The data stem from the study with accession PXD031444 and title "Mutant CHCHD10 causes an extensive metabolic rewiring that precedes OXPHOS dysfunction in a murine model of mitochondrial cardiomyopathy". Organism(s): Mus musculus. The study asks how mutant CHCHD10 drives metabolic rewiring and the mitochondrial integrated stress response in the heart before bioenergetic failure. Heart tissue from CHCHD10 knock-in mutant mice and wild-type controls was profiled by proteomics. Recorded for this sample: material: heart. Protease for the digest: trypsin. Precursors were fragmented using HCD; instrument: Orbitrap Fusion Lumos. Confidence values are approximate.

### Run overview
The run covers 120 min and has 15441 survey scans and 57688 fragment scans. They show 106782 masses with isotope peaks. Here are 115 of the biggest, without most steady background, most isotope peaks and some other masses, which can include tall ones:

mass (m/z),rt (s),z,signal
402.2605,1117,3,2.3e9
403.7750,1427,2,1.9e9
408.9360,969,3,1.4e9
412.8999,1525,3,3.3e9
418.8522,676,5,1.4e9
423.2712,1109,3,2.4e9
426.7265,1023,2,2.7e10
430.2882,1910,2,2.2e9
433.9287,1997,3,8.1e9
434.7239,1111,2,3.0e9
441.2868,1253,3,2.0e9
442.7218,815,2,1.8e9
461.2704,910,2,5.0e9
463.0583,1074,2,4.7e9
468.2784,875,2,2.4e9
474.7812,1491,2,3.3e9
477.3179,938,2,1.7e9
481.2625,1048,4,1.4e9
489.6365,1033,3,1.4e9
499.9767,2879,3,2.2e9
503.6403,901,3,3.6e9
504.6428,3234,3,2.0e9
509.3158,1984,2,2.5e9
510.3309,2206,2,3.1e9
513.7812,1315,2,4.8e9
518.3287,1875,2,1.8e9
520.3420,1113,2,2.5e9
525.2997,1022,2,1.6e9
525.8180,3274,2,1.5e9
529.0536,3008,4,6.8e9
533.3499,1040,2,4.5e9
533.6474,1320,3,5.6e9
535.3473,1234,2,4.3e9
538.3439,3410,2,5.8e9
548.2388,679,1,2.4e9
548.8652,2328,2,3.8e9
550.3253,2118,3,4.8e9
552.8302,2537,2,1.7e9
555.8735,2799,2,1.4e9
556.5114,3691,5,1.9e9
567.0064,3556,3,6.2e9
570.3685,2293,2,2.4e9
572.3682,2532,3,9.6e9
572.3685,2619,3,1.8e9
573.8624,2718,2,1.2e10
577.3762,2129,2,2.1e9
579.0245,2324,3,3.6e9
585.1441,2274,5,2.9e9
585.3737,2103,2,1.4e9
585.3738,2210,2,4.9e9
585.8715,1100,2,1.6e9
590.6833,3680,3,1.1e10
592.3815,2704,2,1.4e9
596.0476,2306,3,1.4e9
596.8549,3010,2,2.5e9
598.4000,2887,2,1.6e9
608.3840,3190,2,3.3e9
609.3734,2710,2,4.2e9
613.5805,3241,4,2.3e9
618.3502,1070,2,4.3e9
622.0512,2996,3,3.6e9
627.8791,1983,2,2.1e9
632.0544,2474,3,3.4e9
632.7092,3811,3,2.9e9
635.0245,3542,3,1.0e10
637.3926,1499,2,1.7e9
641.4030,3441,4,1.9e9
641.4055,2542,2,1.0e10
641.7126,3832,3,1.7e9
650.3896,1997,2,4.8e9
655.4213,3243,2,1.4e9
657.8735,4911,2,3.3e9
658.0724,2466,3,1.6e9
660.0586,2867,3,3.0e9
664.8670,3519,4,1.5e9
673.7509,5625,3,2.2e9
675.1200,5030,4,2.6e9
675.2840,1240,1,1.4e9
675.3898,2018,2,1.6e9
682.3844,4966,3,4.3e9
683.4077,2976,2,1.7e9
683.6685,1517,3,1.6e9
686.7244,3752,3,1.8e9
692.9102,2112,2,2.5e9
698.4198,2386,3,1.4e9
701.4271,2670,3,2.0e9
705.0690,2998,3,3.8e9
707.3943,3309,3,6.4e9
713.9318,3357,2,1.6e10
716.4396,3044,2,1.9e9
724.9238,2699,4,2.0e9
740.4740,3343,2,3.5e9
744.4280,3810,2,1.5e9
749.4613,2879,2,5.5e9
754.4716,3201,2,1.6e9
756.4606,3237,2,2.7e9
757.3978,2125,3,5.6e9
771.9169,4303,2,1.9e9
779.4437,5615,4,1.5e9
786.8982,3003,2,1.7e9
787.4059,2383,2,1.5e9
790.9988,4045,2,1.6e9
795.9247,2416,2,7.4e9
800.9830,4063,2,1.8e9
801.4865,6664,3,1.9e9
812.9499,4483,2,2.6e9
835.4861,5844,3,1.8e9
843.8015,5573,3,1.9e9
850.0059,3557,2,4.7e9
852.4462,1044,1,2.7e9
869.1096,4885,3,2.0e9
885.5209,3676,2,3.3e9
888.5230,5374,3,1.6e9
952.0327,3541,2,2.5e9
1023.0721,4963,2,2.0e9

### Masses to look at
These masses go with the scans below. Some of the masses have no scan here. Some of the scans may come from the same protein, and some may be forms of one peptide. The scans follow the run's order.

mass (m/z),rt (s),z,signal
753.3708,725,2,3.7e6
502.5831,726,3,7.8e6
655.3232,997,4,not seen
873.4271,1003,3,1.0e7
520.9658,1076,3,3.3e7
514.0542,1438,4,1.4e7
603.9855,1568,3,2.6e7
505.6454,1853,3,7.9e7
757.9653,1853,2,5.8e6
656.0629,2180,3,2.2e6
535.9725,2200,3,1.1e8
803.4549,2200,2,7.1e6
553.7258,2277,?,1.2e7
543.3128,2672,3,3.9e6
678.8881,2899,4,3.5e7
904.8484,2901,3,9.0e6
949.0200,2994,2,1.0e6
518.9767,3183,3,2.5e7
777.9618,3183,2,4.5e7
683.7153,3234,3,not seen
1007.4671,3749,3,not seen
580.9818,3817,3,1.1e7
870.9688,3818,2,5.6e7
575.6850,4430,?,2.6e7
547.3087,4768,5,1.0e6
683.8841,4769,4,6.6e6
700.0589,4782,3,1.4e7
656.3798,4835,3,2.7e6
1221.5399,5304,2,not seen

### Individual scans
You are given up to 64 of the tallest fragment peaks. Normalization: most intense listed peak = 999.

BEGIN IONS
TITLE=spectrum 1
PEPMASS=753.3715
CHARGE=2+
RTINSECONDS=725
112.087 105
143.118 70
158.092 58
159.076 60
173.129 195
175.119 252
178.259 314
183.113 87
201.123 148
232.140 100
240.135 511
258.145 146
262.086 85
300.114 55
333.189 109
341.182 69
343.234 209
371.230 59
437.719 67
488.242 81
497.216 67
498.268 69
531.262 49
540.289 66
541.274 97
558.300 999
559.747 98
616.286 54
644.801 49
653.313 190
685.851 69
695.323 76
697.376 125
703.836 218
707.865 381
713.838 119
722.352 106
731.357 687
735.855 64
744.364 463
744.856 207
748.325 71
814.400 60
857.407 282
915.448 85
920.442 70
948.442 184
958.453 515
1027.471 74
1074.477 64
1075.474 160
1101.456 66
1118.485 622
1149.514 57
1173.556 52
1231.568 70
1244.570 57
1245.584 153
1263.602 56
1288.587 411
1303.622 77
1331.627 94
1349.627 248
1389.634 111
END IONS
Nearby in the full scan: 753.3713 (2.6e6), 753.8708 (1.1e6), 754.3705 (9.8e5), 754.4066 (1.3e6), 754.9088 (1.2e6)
Best match: VTGLC[Carbamidomethyl]TC[Carbamidomethyl]RPGATGR, probability 0.99
Protein: Laminin subunit alpha-2 (Lama2, Q60675)
Peak annotations: 175.119 y1 | 232.140 y2 | 333.189 y3 | 558.300 y6 | 437.719 y8++ | 488.242 y9++ | 653.313 y12++ | 703.836 y13++ | 201.123 b2 | 258.145 b3 | 371.230 b4 | 531.262 b5 | 948.442 b8 | 1173.556 b11 | 1331.627 b13 | 158.092 y1-NH3 | 540.289 y6-H2O | 541.274 y6-NH3 | 697.376 y7-NH3 | 857.407 y8-NH3 | 958.453 y9-NH3 | 1118.485 y10-NH3 | 559.747 y10-NH3++ | 1231.568 y11-NH3 | 616.286 y11-NH3++ | 1288.587 y12-NH3 | 644.801 y12-NH3++ | 1389.634 y13-NH3 | 695.323 y13-NH3++ | 183.113 b2-H2O | 240.135 b3-H2O | 173.129 a2 | 343.234 a4 | 920.442 a8 | 1303.622 a13 | 744.364 p-H2O++ | 744.856 p-NH3++ | 159.076 TG internal | 262.086 C[Carbamidomethyl]T internal | 112.087 immonium R-NH3

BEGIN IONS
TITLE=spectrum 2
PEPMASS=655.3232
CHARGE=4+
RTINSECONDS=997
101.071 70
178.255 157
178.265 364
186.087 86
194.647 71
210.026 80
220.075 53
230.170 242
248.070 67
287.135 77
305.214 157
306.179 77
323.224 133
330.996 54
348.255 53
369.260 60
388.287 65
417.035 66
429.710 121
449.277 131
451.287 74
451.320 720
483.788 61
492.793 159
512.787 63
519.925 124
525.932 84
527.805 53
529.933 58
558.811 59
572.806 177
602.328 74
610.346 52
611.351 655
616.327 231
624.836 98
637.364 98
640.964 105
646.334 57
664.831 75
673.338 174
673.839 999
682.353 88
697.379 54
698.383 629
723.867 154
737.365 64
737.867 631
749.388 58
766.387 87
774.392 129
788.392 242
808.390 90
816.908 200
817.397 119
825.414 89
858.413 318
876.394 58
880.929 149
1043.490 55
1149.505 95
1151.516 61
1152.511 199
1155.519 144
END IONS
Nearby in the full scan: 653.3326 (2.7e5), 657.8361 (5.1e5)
Best match: [TMTpro]-K[TMTpro]C[Carbamidomethyl]SC[Carbamidomethyl]SDQTGQC[Carbamidomethyl]SC[Carbamidomethyl]K[TMTpro], probability 0.99
Protein: Laminin subunit alpha-2 (Lama2, Q60675)
Peak annotations: 451.320 y1 | 611.351 y2 | 306.179 y2++ | 698.383 y3 | 858.413 y4 | 429.710 y4++ | 1043.490 y6 | 369.260 b1++ | 449.277 b2++ | 492.793 b3++ | 572.806 b4++ | 616.327 b5++ | 673.839 b6++ | 737.867 b7++ | 788.392 b8++ | 816.908 b9++ | 880.929 b10++ | 483.788 b3-H2O++ | 664.831 b6-H2O++ | 808.390 b9-NH3++ | 186.087 GQ internal | 220.075 C[Carbamidomethyl]S-CO internal | 248.070 C[Carbamidomethyl]S internal | 287.135 QTG internal | 101.071 immonium Q | 305.214 whole tag

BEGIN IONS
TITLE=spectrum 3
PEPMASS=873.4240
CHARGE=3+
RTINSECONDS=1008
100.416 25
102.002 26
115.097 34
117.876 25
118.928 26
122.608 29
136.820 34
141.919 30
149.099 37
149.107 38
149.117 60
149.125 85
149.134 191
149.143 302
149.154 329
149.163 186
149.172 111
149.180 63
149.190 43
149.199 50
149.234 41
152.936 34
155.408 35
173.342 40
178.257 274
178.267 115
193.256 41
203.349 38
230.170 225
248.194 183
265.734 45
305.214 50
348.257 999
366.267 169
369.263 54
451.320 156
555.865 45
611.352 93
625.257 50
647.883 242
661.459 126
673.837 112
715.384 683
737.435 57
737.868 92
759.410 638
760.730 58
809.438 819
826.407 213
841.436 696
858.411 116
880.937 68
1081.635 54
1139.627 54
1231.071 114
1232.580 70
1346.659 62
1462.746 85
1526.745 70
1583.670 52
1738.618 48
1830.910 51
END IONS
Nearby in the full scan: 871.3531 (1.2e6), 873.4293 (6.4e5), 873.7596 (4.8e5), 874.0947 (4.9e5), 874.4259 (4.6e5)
Same neutral mass as scan 2, in a different charge state and at about the same time. The peaks in common include scan 2's b1++, b6++, b7++, b10++, y1, y2 and y4.
Best match: [TMTpro]-K[TMTpro]C[Carbamidomethyl]SC[Carbamidomethyl]SDQTGQC[Carbamidomethyl]SC[Carbamidomethyl]K[TMTpro], probability 0.90
Protein: Laminin subunit alpha-2 (Lama2, Q60675)
Peak annotations: 451.320 y1 | 611.352 y2 | 858.411 y4 | 369.263 b1++ | 1346.659 b6 | 673.837 b6++ | 737.868 b7++ | 880.937 b10++ | 305.214 whole tag

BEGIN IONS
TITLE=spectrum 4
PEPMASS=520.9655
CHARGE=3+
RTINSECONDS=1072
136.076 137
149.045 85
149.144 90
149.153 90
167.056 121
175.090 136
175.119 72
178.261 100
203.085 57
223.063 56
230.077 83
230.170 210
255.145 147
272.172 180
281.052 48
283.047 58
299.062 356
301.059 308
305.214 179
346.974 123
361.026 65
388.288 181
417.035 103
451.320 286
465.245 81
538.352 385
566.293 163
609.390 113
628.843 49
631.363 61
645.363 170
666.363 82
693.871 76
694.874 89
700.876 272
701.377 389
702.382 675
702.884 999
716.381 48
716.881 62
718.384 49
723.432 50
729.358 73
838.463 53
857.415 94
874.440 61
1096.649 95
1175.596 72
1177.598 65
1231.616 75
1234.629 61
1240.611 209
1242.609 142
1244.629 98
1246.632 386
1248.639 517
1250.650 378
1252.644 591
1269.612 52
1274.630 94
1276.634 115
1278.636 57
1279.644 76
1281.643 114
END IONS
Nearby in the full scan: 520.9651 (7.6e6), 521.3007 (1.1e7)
Best match: [TMTpro]-C[Carbamidomethyl]TYQK[TMTpro]PR, probability 0.90
Protein: Laminin subunit alpha-2 (Lama2, Q60675)
Peak annotations: 175.119 y1 | 272.172 y2 | 1096.649 y6 | 465.245 b1 | 566.293 b2 | 729.358 b3 | 857.415 b4 | 645.363 b5++ | 255.145 y2-NH3 | 136.076 immonium Y | 305.214 whole tag

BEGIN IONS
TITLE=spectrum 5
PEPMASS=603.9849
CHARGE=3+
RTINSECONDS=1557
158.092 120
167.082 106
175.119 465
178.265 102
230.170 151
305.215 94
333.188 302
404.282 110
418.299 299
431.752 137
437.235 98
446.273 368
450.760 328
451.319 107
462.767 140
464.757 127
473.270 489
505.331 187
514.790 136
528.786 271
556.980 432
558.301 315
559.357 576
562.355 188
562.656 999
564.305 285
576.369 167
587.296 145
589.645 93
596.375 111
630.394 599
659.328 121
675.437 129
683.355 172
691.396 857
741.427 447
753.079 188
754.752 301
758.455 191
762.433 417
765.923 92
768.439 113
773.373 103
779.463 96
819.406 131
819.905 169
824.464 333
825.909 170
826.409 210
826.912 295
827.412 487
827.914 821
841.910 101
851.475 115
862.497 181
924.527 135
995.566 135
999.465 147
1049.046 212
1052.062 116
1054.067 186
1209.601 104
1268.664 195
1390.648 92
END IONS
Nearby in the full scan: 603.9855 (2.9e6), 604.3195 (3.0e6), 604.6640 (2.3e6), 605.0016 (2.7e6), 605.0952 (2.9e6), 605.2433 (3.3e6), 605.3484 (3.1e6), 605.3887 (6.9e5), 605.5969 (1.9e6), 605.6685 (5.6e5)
Against scan 1, this peptide measures about 304.20 Da heavier. Shared peaks include that scan's y1, y3 and y6. Moved by the same mass: that scan's b2 to 505.331, b3 to 562.355, b4 to 675.437.
Best match: [TMTpro]-VTGLC[Carbamidomethyl]TC[Carbamidomethyl]RPGATGR, probability 0.90
Protein: Laminin subunit alpha-2 (Lama2, Q60675)
Peak annotations: 175.119 y1 | 333.188 y3 | 558.301 y6 | 404.282 b1 | 505.331 b2 | 562.355 b3 | 675.437 b4 | 158.092 y1-NH3 | 305.215 whole tag

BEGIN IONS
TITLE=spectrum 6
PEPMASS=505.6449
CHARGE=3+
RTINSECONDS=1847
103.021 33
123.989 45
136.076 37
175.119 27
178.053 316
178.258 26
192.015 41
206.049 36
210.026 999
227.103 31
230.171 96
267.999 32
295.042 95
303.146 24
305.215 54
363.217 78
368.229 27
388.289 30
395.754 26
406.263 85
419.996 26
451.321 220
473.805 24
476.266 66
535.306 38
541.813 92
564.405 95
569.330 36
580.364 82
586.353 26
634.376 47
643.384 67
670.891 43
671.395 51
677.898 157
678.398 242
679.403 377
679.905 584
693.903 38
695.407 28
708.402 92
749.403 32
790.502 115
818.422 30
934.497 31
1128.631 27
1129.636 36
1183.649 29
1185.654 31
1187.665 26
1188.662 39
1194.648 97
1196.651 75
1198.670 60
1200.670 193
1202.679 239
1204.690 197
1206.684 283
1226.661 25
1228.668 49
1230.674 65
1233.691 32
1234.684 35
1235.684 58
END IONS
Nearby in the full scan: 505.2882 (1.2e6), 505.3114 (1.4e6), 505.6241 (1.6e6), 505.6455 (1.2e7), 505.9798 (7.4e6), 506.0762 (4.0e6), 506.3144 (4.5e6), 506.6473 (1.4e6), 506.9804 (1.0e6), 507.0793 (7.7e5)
Best match: [TMTpro]-TYRPEIK[TMTpro], probability 0.90
Protein: Laminin subunit alpha-2 (Lama2, Q60675)
Peak annotations: 451.321 y1 | 564.405 y2 | 790.502 y4 | 395.754 y4++ | 473.805 y5++ | 406.263 b1 | 569.330 b2 | 363.217 b3++ | 476.266 b5++ | 708.402 b3-NH3 | 934.497 b5-NH3 | 136.076 immonium Y | 305.215 whole tag

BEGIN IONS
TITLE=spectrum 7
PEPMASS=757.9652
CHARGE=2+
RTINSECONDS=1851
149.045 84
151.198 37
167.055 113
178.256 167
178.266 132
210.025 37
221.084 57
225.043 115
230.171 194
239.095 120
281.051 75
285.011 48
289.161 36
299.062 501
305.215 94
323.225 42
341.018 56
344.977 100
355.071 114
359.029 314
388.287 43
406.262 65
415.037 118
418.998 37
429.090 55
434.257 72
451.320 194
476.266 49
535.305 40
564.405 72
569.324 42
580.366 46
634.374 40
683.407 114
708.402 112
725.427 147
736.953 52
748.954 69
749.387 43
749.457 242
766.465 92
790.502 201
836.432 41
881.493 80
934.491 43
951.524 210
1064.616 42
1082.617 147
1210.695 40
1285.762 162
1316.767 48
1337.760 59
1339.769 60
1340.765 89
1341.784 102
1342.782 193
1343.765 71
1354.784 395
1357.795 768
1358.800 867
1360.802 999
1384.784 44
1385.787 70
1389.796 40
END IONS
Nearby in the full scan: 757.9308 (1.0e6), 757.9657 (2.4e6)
The same neutral mass as scan 6, in a different charge state and at about the same time. Shared peaks include that scan's b1, b2, b5++, y1, y2 and y4.
Best match: [TMTpro]-TYRPEIK[TMTpro], probability 0.95
Protein: Laminin subunit alpha-2 (Lama2, Q60675)
Peak annotations: 451.320 y1 | 564.405 y2 | 790.502 y4 | 406.262 b1 | 569.324 b2 | 725.427 b3 | 951.524 b5 | 476.266 b5++ | 1064.616 b6 | 708.402 b3-NH3 | 934.491 b5-NH3 | 748.954 p-H2O++ | 749.457 p-NH3++ | 305.215 whole tag
Further peaks fit a co-eluting peptide: [TMTpro]-ETVDSVEK[TMTpro] (2+, m/z 757.93): 535.305 b2 | 580.366 y2 | 634.374 b3 | 766.465 y4 | 836.432 b5 | 881.493 y5

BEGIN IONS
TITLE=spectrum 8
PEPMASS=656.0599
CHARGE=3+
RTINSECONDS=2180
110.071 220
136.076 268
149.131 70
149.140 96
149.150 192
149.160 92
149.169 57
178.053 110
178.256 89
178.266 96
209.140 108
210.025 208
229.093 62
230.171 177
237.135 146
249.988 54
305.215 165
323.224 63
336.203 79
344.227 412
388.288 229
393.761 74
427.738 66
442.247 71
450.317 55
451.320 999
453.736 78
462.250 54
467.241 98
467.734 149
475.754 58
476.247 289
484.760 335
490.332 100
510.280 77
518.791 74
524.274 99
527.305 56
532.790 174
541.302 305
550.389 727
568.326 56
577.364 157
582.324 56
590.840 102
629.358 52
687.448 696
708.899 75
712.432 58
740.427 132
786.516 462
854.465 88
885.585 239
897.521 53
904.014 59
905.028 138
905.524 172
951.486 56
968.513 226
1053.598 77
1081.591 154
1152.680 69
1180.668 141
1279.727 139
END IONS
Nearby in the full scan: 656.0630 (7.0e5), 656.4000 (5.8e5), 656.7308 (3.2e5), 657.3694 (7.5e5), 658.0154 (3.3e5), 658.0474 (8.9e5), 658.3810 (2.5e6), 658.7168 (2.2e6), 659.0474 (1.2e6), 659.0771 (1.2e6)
Best match: K[TMTpro]GSYNNIVVHVK[TMTpro], probability 0.65; or [TMTpro]-KGSYNNIVVHVK[TMTpro], probability 0.25
Protein: Laminin subunit alpha-2 (Lama2, Q60675)
Peak annotations for the leading candidate: 451.320 y1 | 550.389 y2 | 687.448 y3 | 344.227 y3++ | 786.516 y4 | 393.761 y4++ | 885.585 y5 | 490.332 b2 | 577.364 b3 | 740.427 b4 | 854.465 b5 | 427.738 b5++ | 968.513 b6 | 484.760 b6++ | 1081.591 b7 | 541.302 b7++ | 1180.668 b8 | 590.840 b8++ | 1279.727 b9 | 708.899 b10++ | 951.486 b6-NH3 | 475.754 b6-H2O++ | 476.247 b6-NH3++ | 532.790 b7-NH3++ | 582.324 b8-NH3++ | 712.432 a4 | 1053.598 a7 | 209.140 VH-CO internal | 229.093 NN internal | 237.135 VH internal | 336.203 VVH internal | 110.071 immonium H | 136.076 immonium Y | 305.215 whole tag

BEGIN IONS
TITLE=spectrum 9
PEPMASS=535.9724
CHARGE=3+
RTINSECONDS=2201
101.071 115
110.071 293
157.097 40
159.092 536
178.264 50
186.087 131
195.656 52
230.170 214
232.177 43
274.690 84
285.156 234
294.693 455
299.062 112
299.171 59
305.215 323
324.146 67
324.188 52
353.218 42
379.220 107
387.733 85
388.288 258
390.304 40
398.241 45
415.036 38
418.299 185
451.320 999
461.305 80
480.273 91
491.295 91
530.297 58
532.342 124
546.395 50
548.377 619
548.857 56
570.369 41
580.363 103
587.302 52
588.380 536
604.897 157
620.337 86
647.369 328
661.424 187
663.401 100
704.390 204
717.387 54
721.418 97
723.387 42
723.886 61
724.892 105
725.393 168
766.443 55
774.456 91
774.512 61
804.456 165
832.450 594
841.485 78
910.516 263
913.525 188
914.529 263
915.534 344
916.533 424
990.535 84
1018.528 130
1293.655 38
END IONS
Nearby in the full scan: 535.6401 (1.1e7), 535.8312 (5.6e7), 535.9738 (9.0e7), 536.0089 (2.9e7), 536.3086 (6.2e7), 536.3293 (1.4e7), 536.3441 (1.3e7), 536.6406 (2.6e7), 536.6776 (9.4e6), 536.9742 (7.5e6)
Best match: [TMTpro]-INDGQWHK[TMTpro], probability 0.99
Protein: Laminin subunit alpha-2 (Lama2, Q60675)
Peak annotations: 451.320 y1 | 588.380 y2 | 294.693 y2++ | 774.456 y3 | 387.733 y3++ | 480.273 y5++ | 418.299 b1 | 532.342 b2 | 647.369 b3 | 704.390 b4 | 832.450 b5 | 1018.528 b6 | 570.369 y2-H2O | 379.220 y3-NH3++ | 390.304 a1 | 804.456 a5 | 990.535 a6 | 530.297 p-NH3+++ | 186.087 GQ internal | 324.146 WH internal | 101.071 immonium Q | 110.071 immonium H | 159.092 immonium W | 305.215 whole tag

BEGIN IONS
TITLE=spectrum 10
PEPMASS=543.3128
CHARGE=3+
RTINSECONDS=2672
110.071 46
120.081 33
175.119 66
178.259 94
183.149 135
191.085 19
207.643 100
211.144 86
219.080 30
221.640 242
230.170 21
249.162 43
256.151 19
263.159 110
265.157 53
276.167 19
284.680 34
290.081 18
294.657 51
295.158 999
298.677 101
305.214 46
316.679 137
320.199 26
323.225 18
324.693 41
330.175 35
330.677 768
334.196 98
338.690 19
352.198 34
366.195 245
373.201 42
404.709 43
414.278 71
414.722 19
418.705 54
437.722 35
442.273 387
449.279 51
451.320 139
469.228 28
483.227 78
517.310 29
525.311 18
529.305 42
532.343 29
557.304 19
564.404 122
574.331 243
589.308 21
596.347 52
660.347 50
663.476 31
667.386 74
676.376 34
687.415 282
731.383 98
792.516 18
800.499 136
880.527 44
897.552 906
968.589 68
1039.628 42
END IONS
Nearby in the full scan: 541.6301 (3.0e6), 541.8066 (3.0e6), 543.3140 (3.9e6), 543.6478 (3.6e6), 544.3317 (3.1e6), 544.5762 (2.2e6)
Best match: [TMTpro]-HM[Oxidation]AAPLIGQLTR, probability 0.99
Protein: Laminin subunit alpha-2 (Lama2, Q60675)
Peak annotations: 175.119 y1 | 276.167 y2 | 517.310 y4 | 574.331 y5 | 687.415 y6 | 800.499 y7 | 897.552 y8 | 449.279 y8++ | 968.589 y9 | 1039.628 y10 | 442.273 b1 | 221.640 b1++ | 589.308 b2 | 295.158 b2++ | 660.347 b3 | 330.677 b3++ | 731.383 b4 | 366.195 b4++ | 414.722 b5++ | 557.304 y5-NH3 | 880.527 y8-NH3 | 525.311 b2-CH4SO | 596.347 b3-CH4SO | 667.386 b4-CH4SO | 414.278 a1 | 183.149 PL-CO internal | 191.085 M[Oxidation]A-CO internal | 211.144 PL internal | 219.080 M[Oxidation]A internal | 110.071 immonium H | 305.214 whole tag

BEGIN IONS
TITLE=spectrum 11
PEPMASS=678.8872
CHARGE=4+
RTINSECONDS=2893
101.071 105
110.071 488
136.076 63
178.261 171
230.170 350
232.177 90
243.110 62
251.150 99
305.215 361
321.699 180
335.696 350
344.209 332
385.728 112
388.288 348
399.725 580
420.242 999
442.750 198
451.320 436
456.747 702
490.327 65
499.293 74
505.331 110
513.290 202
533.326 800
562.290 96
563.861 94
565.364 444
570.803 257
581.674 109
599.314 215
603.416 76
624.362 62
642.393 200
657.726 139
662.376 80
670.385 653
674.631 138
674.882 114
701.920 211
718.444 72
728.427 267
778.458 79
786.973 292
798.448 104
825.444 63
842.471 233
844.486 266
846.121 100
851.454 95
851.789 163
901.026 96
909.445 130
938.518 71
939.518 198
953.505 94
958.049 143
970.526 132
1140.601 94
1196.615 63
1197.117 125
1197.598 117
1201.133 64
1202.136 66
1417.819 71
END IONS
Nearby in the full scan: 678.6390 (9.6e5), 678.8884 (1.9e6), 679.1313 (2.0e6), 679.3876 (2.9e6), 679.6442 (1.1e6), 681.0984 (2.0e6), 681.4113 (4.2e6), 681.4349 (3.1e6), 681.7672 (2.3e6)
Best match: [TMTpro]-DLHQNLDGLK[TMTpro]QNYNK[TMTpro], probability 0.99
Protein: Laminin subunit alpha-2 (Lama2, Q60675)
Peak annotations: 451.320 y1 | 565.364 y2 | 728.427 y3 | 842.471 y4 | 970.526 y5 | 701.920 y6++ | 786.973 y8++ | 844.486 y9++ | 901.026 y10++ | 958.049 y11++ | 420.242 b1 | 533.326 b2 | 670.385 b3 | 335.696 b3++ | 798.448 b4 | 399.725 b4++ | 456.747 b5++ | 513.290 b6++ | 1140.601 b7 | 570.803 b7++ | 599.314 b8++ | 581.674 b10+++ | 624.362 b11+++ | 662.376 b12+++ | 825.444 y4-NH3 | 953.505 y5-NH3 | 778.458 y8-NH3++ | 562.290 b7-NH3++ | 505.331 a2 | 642.393 a3 | 674.631 p-NH3++++ | 243.110 QN internal | 251.150 LH internal | 603.416 GLK[TMTpro] internal | 718.444 DGLK[TMTpro] internal | 101.071 immonium Q | 110.071 immonium H | 136.076 immonium Y | 305.215 whole tag | 674.882 p-NH3++++ isotope

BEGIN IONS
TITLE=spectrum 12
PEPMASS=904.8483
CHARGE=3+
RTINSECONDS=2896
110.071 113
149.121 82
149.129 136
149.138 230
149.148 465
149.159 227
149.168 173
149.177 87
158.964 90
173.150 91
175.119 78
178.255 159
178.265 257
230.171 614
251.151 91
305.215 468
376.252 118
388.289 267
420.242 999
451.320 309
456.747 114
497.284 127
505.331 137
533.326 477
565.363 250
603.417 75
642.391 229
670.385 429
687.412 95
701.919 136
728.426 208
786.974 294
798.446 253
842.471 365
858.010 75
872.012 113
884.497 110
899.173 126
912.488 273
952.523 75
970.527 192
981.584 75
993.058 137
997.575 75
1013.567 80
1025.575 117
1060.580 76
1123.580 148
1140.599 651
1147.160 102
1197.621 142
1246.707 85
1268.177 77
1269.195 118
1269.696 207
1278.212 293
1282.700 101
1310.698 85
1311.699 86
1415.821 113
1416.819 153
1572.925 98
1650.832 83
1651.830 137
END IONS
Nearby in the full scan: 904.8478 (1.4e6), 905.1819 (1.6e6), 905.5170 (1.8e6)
Same neutral mass as scan 11, in a different charge state and at about the same time. Recurring here: that scan's b7, y1, y2, y3, y4, y5, y6++ and y8++.
Best match: [TMTpro]-DLHQNLDGLK[TMTpro]QNYNK[TMTpro], probability 0.99
Protein: Laminin subunit alpha-2 (Lama2, Q60675)
Peak annotations: 451.320 y1 | 565.363 y2 | 728.426 y3 | 842.471 y4 | 970.527 y5 | 701.919 y6++ | 1572.925 y8 | 786.974 y8++ | 1147.160 y14++ | 420.242 b1 | 533.326 b2 | 670.385 b3 | 798.446 b4 | 912.488 b5 | 456.747 b5++ | 1025.575 b6 | 1140.599 b7 | 1197.621 b8 | 1310.698 b9 | 872.012 b10++ | 993.058 b12++ | 1013.567 y12-NH3++ | 1123.580 b7-NH3 | 505.331 a2 | 642.391 a3 | 884.497 a5 | 997.575 a6 | 899.173 p-NH3+++ | 251.151 LH internal | 603.417 GLK[TMTpro] internal | 110.071 immonium H | 305.215 whole tag | 1311.699 b9 isotope

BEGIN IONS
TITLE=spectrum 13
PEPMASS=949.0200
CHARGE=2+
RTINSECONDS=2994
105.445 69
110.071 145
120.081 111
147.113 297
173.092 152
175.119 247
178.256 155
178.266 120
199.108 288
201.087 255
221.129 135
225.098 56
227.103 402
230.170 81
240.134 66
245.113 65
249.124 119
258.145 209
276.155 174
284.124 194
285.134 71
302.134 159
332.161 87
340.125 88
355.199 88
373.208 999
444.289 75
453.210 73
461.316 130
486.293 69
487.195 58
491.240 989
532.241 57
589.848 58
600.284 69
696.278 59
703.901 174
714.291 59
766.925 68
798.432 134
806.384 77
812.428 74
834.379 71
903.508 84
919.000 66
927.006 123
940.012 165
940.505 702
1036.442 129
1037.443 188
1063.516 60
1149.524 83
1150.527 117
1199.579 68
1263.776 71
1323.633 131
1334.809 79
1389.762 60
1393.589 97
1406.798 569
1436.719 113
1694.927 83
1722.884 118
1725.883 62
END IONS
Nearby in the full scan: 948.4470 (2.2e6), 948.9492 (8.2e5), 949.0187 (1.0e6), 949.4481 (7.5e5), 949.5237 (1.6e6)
Best match: [TMTpro]-RIGPVTYSLDGC[Carbamidomethyl]VR, probability 0.99
Protein: Laminin subunit alpha-2 (Lama2, Q60675)
Peak annotations: 175.119 y1 | 491.240 y4 | 806.384 y7 | 1323.633 y12 | 1436.719 y13 | 461.316 b1 | 589.848 b8++ | 1406.798 b10 | 703.901 b10++ | 812.428 b12++ | 1389.762 b10-NH3 | 940.012 p-H2O++ | 940.505 p-NH3++ | 355.199 GPVT internal

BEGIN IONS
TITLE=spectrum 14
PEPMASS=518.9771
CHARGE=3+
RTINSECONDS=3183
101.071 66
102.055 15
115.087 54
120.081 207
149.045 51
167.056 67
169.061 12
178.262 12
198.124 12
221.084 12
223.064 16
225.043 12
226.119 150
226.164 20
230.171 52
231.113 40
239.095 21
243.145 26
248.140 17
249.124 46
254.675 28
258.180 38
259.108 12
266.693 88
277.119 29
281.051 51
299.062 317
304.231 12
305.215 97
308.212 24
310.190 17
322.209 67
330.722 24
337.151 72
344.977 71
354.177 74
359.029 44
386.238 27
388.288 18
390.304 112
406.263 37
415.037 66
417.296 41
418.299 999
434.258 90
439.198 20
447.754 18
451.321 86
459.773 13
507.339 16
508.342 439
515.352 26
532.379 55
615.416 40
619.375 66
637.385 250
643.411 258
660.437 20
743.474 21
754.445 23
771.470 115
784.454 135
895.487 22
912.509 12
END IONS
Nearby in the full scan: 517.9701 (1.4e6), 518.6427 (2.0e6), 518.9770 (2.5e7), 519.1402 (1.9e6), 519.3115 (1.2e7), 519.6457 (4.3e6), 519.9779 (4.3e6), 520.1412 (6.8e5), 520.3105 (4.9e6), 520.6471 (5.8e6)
Best match: [TMTpro]-LPQQFEGK[TMTpro], probability 0.99
Protein: Laminin subunit alpha-2 (Lama2, Q60675)
Peak annotations: 451.321 y1 | 226.164 y1++ | 508.342 y2 | 254.675 y2++ | 637.385 y3 | 784.454 y4 | 912.509 y5 | 418.299 b1 | 515.352 b2 | 643.411 b3 | 771.470 b4 | 619.375 y3-H2O | 310.190 y3-H2O++ | 895.487 y5-NH3 | 447.754 y5-H2O++ | 754.445 b4-NH3 | 390.304 a1 | 615.416 a3 | 743.474 a4 | 198.124 PQ-CO internal | 226.119 PQ internal | 249.124 FE-CO internal | 259.108 FE-H2O internal | 277.119 FE internal | 354.177 PQQ internal | 101.071 immonium Q | 102.055 immonium E | 120.081 immonium F | 305.215 whole tag

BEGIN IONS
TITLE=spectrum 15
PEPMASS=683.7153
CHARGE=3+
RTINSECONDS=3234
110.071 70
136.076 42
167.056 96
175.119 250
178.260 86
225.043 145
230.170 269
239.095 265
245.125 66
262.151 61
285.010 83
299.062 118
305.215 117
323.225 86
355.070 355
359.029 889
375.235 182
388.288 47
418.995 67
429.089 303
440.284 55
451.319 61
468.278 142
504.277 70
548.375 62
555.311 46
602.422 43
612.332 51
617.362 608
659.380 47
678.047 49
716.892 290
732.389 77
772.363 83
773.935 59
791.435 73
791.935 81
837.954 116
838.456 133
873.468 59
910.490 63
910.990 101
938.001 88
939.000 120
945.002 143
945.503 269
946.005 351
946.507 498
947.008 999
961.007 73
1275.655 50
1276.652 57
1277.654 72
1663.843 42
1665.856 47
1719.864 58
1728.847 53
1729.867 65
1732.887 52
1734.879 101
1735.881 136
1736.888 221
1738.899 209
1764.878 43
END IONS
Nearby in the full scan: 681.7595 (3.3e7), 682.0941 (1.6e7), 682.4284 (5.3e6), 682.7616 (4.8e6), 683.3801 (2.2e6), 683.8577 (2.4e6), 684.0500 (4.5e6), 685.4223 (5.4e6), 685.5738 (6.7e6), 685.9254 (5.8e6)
Best match: [TMTpro]-YSGC[Carbamidomethyl]LK[TMTpro]DIEISR, probability 0.99
Protein: Laminin subunit alpha-2 (Lama2, Q60675)
Peak annotations: 175.119 y1 | 262.151 y2 | 375.235 y3 | 504.277 y4 | 617.362 y5 | 732.389 y6 | 791.435 y11++ | 468.278 b1 | 555.311 b2 | 612.332 b3 | 772.363 b4 | 659.380 b6++ | 716.892 b7++ | 837.954 b9++ | 245.125 y2-NH3 | 440.284 a1 | 678.047 p-NH3+++ | 136.076 immonium Y | 305.215 whole tag | 791.935 y11++ isotope | 838.456 b9++ isotope

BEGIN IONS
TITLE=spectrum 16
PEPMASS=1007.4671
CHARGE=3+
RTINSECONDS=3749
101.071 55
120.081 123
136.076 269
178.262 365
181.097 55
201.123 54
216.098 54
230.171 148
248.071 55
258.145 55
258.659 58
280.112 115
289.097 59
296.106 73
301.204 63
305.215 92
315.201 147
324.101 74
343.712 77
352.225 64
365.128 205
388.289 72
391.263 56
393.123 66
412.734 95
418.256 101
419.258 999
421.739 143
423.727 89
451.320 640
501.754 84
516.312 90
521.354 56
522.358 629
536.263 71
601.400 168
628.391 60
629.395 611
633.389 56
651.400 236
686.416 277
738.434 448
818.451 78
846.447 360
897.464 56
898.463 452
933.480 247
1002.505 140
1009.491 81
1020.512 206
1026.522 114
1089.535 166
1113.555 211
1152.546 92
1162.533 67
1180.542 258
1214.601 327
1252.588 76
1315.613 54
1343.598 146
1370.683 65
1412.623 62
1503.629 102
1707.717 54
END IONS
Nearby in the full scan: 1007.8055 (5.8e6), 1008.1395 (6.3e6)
Best match: [TMTpro]-NPLGC[Carbamidomethyl]SSC[Carbamidomethyl]YC[Carbamidomethyl]FGVTSQC[Carbamidomethyl]SEAK[TMTpro], probability 0.99
Protein: Laminin subunit alpha-2 (Lama2, Q60675)
Peak annotations: 451.320 y1 | 522.358 y2 | 651.400 y3 | 738.434 y4 | 898.463 y5 | 1026.522 y6 | 1113.555 y7 | 1214.601 y8 | 1370.683 y10 | 419.258 b1 | 516.312 b2 | 629.395 b3 | 686.416 b4 | 846.447 b5 | 933.480 b6 | 1020.512 b7 | 1180.542 b8 | 1343.598 b9 | 1503.629 b10 | 1707.717 b12 | 633.389 y3-H2O | 1009.491 y6-NH3 | 1002.505 b7-H2O | 1162.533 b8-H2O | 391.263 a1 | 601.400 a3 | 818.451 a5 | 1152.546 a8 | 1315.613 a9 | 201.123 VT internal | 216.098 SQ internal | 248.071 C[Carbamidomethyl]S internal | 258.145 GVT internal | 289.097 QC[Carbamidomethyl] internal | 296.106 C[Carbamidomethyl]Y-CO internal | 324.101 C[Carbamidomethyl]Y internal | 365.128 C[Carbamidomethyl]FG internal | 101.071 immonium Q | 120.081 immonium F | 136.076 immonium Y | 305.215 whole tag

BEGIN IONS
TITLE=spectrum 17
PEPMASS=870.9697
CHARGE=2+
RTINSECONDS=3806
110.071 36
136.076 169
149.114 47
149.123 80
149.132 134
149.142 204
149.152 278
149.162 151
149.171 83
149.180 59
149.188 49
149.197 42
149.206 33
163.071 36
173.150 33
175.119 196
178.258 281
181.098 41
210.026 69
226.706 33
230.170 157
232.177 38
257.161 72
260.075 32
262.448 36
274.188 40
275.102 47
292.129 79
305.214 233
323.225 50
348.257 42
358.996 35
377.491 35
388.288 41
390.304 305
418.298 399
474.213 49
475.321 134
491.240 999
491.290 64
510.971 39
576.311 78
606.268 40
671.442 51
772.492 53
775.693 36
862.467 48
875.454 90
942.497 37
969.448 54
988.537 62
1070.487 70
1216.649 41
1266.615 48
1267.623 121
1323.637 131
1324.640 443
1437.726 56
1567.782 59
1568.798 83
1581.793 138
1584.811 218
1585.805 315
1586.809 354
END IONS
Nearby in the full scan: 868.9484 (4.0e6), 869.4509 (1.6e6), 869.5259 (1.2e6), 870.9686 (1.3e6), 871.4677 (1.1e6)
Relative to scan 13, this peptide measures about 156.10 Da lighter. Shared peaks include that scan's y1, y4 and y12.
Best match: [TMTpro]-IGPVTYSLDGC[Carbamidomethyl]VR, probability 0.99
Protein: Laminin subunit alpha-2 (Lama2, Q60675)
Peak annotations: 175.119 y1 | 274.188 y2 | 491.240 y4 | 606.268 y5 | 969.448 y8 | 1070.487 y9 | 1266.615 y11 | 1323.637 y12 | 418.298 b1 | 475.321 b2 | 671.442 b4 | 772.492 b5 | 257.161 y2-NH3 | 474.213 y4-NH3 | 390.304 a1 | 136.076 immonium Y | 305.214 whole tag

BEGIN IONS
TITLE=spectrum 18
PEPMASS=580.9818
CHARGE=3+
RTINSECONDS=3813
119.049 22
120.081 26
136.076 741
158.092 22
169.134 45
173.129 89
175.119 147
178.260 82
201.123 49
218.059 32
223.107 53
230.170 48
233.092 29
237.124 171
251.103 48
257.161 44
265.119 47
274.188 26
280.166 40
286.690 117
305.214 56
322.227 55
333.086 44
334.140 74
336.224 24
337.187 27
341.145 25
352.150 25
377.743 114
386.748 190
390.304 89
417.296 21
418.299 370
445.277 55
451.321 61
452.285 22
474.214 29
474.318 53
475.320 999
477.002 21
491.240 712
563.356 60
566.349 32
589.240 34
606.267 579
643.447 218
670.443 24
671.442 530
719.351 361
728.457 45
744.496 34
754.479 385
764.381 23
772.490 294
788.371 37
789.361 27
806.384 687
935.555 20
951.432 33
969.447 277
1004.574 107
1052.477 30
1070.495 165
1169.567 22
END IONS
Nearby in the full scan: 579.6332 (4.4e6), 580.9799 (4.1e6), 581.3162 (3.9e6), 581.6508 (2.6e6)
Same neutral mass as scan 17, at another charge and at about the same time. Shared peaks include that scan's b4, b5, y1, y2, y4, y5, y8 and y9.
Best match: [TMTpro]-IGPVTYSLDGC[Carbamidomethyl]VR, probability 0.99
Protein: Laminin subunit alpha-2 (Lama2, Q60675)
Peak annotations: 175.119 y1 | 274.188 y2 | 491.240 y4 | 606.267 y5 | 719.351 y6 | 806.384 y7 | 969.447 y8 | 1070.495 y9 | 1169.567 y10 | 418.299 b1 | 475.320 b2 | 671.442 b4 | 772.490 b5 | 935.555 b6 | 158.092 y1-NH3 | 257.161 y2-NH3 | 474.214 y4-NH3 | 589.240 y5-NH3 | 788.371 y7-H2O | 789.361 y7-NH3 | 951.432 y8-H2O | 1052.477 y9-H2O | 754.479 b5-H2O | 1004.574 b7-H2O | 390.304 a1 | 643.447 a4 | 744.496 a5 | 173.129 VT-CO internal | 201.123 VT internal | 218.059 GC[Carbamidomethyl] internal | 223.107 YS-CO internal | 233.092 YS-H2O internal | 237.124 TY-CO internal | 251.103 YS internal | 265.119 TY internal | 333.086 DGC[Carbamidomethyl] internal | 334.140 TYS-H2O internal | 352.150 TYS internal | 136.076 immonium Y | 305.214 whole tag

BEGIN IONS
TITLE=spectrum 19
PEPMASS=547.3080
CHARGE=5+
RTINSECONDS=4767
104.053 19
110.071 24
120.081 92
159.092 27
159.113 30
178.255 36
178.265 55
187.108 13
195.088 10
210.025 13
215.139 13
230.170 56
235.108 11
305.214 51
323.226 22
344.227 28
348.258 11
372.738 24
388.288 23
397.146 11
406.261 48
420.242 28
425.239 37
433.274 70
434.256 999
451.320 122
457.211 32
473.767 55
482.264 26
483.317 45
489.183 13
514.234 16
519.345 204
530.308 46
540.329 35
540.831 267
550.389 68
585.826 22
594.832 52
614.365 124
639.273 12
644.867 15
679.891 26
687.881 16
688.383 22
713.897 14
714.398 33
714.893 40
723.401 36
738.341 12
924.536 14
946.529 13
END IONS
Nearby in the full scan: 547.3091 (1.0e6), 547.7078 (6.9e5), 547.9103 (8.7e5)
Best match: [TMTpro]-DLK[TMTpro]DFMSVELSDGHVK[TMTpro], probability 0.99
Protein: Laminin subunit alpha-2 (Lama2, Q60675)
Peak annotations: 451.320 y1 | 550.389 y2 | 344.227 y3++ | 372.738 y4++ | 946.529 y6 | 473.767 y6++ | 530.308 y7++ | 594.832 y8++ | 687.881 y10++ | 420.242 b1 | 483.317 b3++ | 540.831 b4++ | 614.365 b5++ | 679.891 b6++ | 723.401 b7++ | 585.826 y8-H2O++ | 714.398 b7-H2O++ | 714.893 b7-NH3++ | 397.146 SDGH internal | 104.053 immonium M | 110.071 immonium H | 120.081 immonium F | 305.214 whole tag | 688.383 y10++ isotope

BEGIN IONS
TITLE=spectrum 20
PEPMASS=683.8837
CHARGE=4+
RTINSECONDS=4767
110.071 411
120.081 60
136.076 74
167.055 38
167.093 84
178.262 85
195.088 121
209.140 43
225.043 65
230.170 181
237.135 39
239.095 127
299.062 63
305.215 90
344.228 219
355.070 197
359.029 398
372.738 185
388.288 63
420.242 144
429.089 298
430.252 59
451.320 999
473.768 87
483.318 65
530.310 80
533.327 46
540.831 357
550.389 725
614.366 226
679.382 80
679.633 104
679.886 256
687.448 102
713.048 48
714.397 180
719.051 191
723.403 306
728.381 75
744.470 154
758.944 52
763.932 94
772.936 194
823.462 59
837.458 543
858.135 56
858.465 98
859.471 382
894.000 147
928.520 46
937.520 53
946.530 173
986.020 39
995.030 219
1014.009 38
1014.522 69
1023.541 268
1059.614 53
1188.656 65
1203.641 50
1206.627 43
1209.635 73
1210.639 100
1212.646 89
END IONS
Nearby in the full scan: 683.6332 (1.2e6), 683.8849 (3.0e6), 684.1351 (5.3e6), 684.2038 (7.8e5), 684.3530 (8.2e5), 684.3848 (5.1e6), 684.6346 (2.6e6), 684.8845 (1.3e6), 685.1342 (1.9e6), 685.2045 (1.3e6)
The same neutral mass as scan 19, at another charge and at about the same time. Recurring here: scan 19's b7++, y1, y2, y3++, y4++, y6, y6++ and y7++.
Best match: [TMTpro]-DLK[TMTpro]DFMSVELSDGHVK[TMTpro], probability 0.99
Protein: Laminin subunit alpha-2 (Lama2, Q60675)
Peak annotations: 451.320 y1 | 550.389 y2 | 687.448 y3 | 344.228 y3++ | 744.470 y4 | 372.738 y4++ | 430.252 y5++ | 946.530 y6 | 473.768 y6++ | 1059.614 y7 | 530.310 y7++ | 1188.656 y8 | 420.242 b1 | 533.327 b2 | 483.318 b3++ | 540.831 b4++ | 614.366 b5++ | 679.886 b6++ | 723.403 b7++ | 772.936 b8++ | 837.458 b9++ | 894.000 b10++ | 937.520 b11++ | 995.030 b12++ | 1023.541 b13++ | 728.381 b14+++ | 928.520 y6-H2O | 714.397 b7-H2O++ | 763.932 b8-H2O++ | 986.020 b12-H2O++ | 679.382 p-H2O++++ | 679.633 p-NH3++++ | 167.093 GH-CO internal | 195.088 GH internal | 209.140 HV-CO internal | 237.135 HV internal | 110.071 immonium H | 120.081 immonium F | 305.215 whole tag

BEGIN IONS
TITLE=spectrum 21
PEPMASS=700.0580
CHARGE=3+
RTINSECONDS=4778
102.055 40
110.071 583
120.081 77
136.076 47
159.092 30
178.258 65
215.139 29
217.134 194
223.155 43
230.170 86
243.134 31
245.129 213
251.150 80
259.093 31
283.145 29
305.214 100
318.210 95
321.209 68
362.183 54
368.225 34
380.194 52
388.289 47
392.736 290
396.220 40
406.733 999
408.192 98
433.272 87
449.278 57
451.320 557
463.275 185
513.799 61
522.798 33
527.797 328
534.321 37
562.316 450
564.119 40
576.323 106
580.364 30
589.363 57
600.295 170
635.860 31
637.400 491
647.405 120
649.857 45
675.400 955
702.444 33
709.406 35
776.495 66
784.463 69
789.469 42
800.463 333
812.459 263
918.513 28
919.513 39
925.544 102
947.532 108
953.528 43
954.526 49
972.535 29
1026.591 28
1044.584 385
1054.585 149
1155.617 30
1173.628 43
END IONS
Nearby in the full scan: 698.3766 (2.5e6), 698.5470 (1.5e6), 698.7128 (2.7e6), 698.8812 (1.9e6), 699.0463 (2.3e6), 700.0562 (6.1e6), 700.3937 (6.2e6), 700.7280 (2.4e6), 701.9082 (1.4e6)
Best match: [TMTpro]-QELHLEPFYWK[TMTpro], probability 0.99
Protein: Laminin subunit alpha-2 (Lama2, Q60675)
Peak annotations: 451.320 y1 | 637.400 y2 | 800.463 y3 | 947.532 y4 | 1044.584 y5 | 522.798 y5++ | 1173.628 y6 | 433.272 b1 | 562.316 b2 | 675.400 b3 | 812.459 b4 | 406.733 b4++ | 925.544 b5 | 463.275 b5++ | 1054.585 b6 | 527.797 b6++ | 576.323 b7++ | 649.857 b8++ | 1155.617 y6-H2O | 534.321 a2 | 647.405 a3 | 784.463 a4 | 1026.591 a6 | 215.139 EL-CO internal | 217.134 PF-CO internal | 223.155 LH-CO internal | 243.134 EL internal | 245.129 PF internal | 251.150 LH internal | 362.183 ELH-H2O internal | 380.194 ELH internal | 408.192 PFY internal | 102.055 immonium E | 110.071 immonium H | 120.081 immonium F | 136.076 immonium Y | 159.092 immonium W | 305.214 whole tag

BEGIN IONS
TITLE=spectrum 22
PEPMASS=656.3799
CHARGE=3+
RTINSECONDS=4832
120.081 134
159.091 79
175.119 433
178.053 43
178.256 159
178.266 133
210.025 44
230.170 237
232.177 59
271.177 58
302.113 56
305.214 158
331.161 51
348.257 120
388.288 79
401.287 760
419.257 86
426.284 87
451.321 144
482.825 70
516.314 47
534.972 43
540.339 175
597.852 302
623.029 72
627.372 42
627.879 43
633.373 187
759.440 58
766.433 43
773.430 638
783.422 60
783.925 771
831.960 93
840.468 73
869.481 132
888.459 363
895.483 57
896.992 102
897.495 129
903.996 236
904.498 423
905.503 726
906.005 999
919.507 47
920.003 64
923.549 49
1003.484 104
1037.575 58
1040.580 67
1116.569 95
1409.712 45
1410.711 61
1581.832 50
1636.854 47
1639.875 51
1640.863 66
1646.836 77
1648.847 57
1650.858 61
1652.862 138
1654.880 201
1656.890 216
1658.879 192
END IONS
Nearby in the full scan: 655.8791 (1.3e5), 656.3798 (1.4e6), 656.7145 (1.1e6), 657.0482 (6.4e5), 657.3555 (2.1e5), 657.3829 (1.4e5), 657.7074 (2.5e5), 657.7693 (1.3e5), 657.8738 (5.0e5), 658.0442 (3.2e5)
Best match: [TMTpro]-NK[TMTpro]LDDAWDLLR, probability 0.99
Protein: Laminin subunit alpha-2 (Lama2, Q60675)
Peak annotations: 175.119 y1 | 401.287 y3 | 516.314 y4 | 773.430 y6 | 888.459 y7 | 1003.484 y8 | 1116.569 y9 | 419.257 b1 | 426.284 b2++ | 482.825 b3++ | 540.339 b4++ | 597.852 b5++ | 633.373 b6++ | 783.925 b8++ | 840.468 b9++ | 271.177 y2-NH3 | 766.433 y10-NH3++ | 831.960 b9-NH3++ | 302.113 WD internal | 159.091 immonium W | 305.214 whole tag

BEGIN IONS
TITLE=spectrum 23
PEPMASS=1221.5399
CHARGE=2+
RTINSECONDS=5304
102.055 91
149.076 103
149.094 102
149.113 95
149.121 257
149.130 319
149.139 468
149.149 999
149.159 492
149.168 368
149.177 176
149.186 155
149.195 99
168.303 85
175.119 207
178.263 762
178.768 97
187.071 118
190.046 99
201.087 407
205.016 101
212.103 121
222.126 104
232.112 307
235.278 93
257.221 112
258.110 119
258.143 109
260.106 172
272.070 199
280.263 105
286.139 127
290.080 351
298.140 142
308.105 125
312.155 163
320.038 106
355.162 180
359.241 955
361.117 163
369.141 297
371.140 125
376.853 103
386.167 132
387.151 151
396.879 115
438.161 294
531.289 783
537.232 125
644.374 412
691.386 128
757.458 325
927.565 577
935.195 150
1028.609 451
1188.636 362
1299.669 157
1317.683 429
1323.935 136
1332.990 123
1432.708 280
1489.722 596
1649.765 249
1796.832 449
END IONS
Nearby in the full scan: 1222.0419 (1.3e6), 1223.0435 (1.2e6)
Best match: EGAEC[Carbamidomethyl]VFC[Carbamidomethyl]GDEC[Carbamidomethyl]TGLLLGDLAR, probability 0.99
Protein: Laminin subunit alpha-2 (Lama2, Q60675)
Peak annotations: 175.119 y1 | 359.241 y3 | 531.289 y5 | 644.374 y6 | 757.458 y7 | 927.565 y9 | 1028.609 y10 | 1188.636 y11 | 1317.683 y12 | 1432.708 y13 | 1489.722 y14 | 1649.765 y15 | 1796.832 y16 | 187.071 b2 | 258.110 b3 | 387.151 b4 | 1299.669 y12-H2O | 369.141 b4-H2O | 102.055 a1 | 201.087 AE internal | 232.112 C[Carbamidomethyl]V-CO internal | 260.106 C[Carbamidomethyl]V internal | 272.070 EC[Carbamidomethyl]-H2O internal | 286.139 LGD internal | 290.080 EC[Carbamidomethyl] internal | 308.105 FC[Carbamidomethyl] internal | 361.117 AEC[Carbamidomethyl] internal

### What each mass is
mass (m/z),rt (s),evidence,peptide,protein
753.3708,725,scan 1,VTGLC[Carbamidomethyl]TC[Carbamidomethyl]RPGATGR,Lama2
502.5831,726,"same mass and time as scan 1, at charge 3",VTGLC[Carbamidomethyl]TC[Carbamidomethyl]RPGATGR,Lama2
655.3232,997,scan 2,[TMTpro]-K[TMTpro]C[Carbamidomethyl]SC[Carbamidomethyl]SDQTGQC[Carbamidomethyl]SC[Carbamidomethyl]K[TMTpro],Lama2
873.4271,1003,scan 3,[TMTpro]-K[TMTpro]C[Carbamidomethyl]SC[Carbamidomethyl]SDQTGQC[Carbamidomethyl]SC[Carbamidomethyl]K[TMTpro],Lama2
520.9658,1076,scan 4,[TMTpro]-C[Carbamidomethyl]TYQK[TMTpro]PR,Lama2
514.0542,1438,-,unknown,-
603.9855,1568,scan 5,[TMTpro]-VTGLC[Carbamidomethyl]TC[Carbamidomethyl]RPGATGR,Lama2
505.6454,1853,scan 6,[TMTpro]-TYRPEIK[TMTpro],Lama2
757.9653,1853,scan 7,[TMTpro]-TYRPEIK[TMTpro],Lama2
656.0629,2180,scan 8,K[TMTpro]GSYNNIVVHVK[TMTpro] (site uncertain),Lama2
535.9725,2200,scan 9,[TMTpro]-INDGQWHK[TMTpro],Lama2
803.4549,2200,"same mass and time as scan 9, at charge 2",[TMTpro]-INDGQWHK[TMTpro],Lama2
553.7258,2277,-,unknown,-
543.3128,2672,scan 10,[TMTpro]-HM[Oxidation]AAPLIGQLTR,Lama2
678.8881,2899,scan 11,[TMTpro]-DLHQNLDGLK[TMTpro]QNYNK[TMTpro],Lama2
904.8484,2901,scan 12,[TMTpro]-DLHQNLDGLK[TMTpro]QNYNK[TMTpro],Lama2
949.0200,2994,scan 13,[TMTpro]-RIGPVTYSLDGC[Carbamidomethyl]VR,Lama2
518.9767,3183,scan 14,[TMTpro]-LPQQFEGK[TMTpro],Lama2
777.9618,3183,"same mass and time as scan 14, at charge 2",[TMTpro]-LPQQFEGK[TMTpro],Lama2
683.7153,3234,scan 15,[TMTpro]-YSGC[Carbamidomethyl]LK[TMTpro]DIEISR,Lama2
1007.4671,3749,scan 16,[TMTpro]-NPLGC[Carbamidomethyl]SSC[Carbamidomethyl]YC[Carbamidomethyl]FGVTSQC[Carbamidomethyl]SEAK[TMTpro],Lama2
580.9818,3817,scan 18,[TMTpro]-IGPVTYSLDGC[Carbamidomethyl]VR,Lama2
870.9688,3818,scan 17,[TMTpro]-IGPVTYSLDGC[Carbamidomethyl]VR,Lama2
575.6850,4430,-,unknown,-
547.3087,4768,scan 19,[TMTpro]-DLK[TMTpro]DFMSVELSDGHVK[TMTpro],Lama2
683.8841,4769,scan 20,[TMTpro]-DLK[TMTpro]DFMSVELSDGHVK[TMTpro],Lama2
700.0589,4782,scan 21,[TMTpro]-QELHLEPFYWK[TMTpro],Lama2
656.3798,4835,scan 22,[TMTpro]-NK[TMTpro]LDDAWDLLR,Lama2
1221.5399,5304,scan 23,EGAEC[Carbamidomethyl]VFC[Carbamidomethyl]GDEC[Carbamidomethyl]TGLLLGDLAR,Lama2

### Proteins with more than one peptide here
- Scans 1, 2, 3, 4, 5, 6, 7, 8, 9, 10, 11, 12, 13, 14, 15, 16, 17, 18, 19, 20, 21, 22 and 23: 17 peptides of Laminin subunit alpha-2 (Lama2, Q60675). These scans cover residues 1120-1133, 1155-1175, 1222-1240, 1286-1297, 1538-1551, 1563-1584, 1777-1787, 2053-2067, 2153-2171, 2380-2395, 2488-2499, 2706-2712, 2838-2845 and 2894-2907 of its 3118 residues.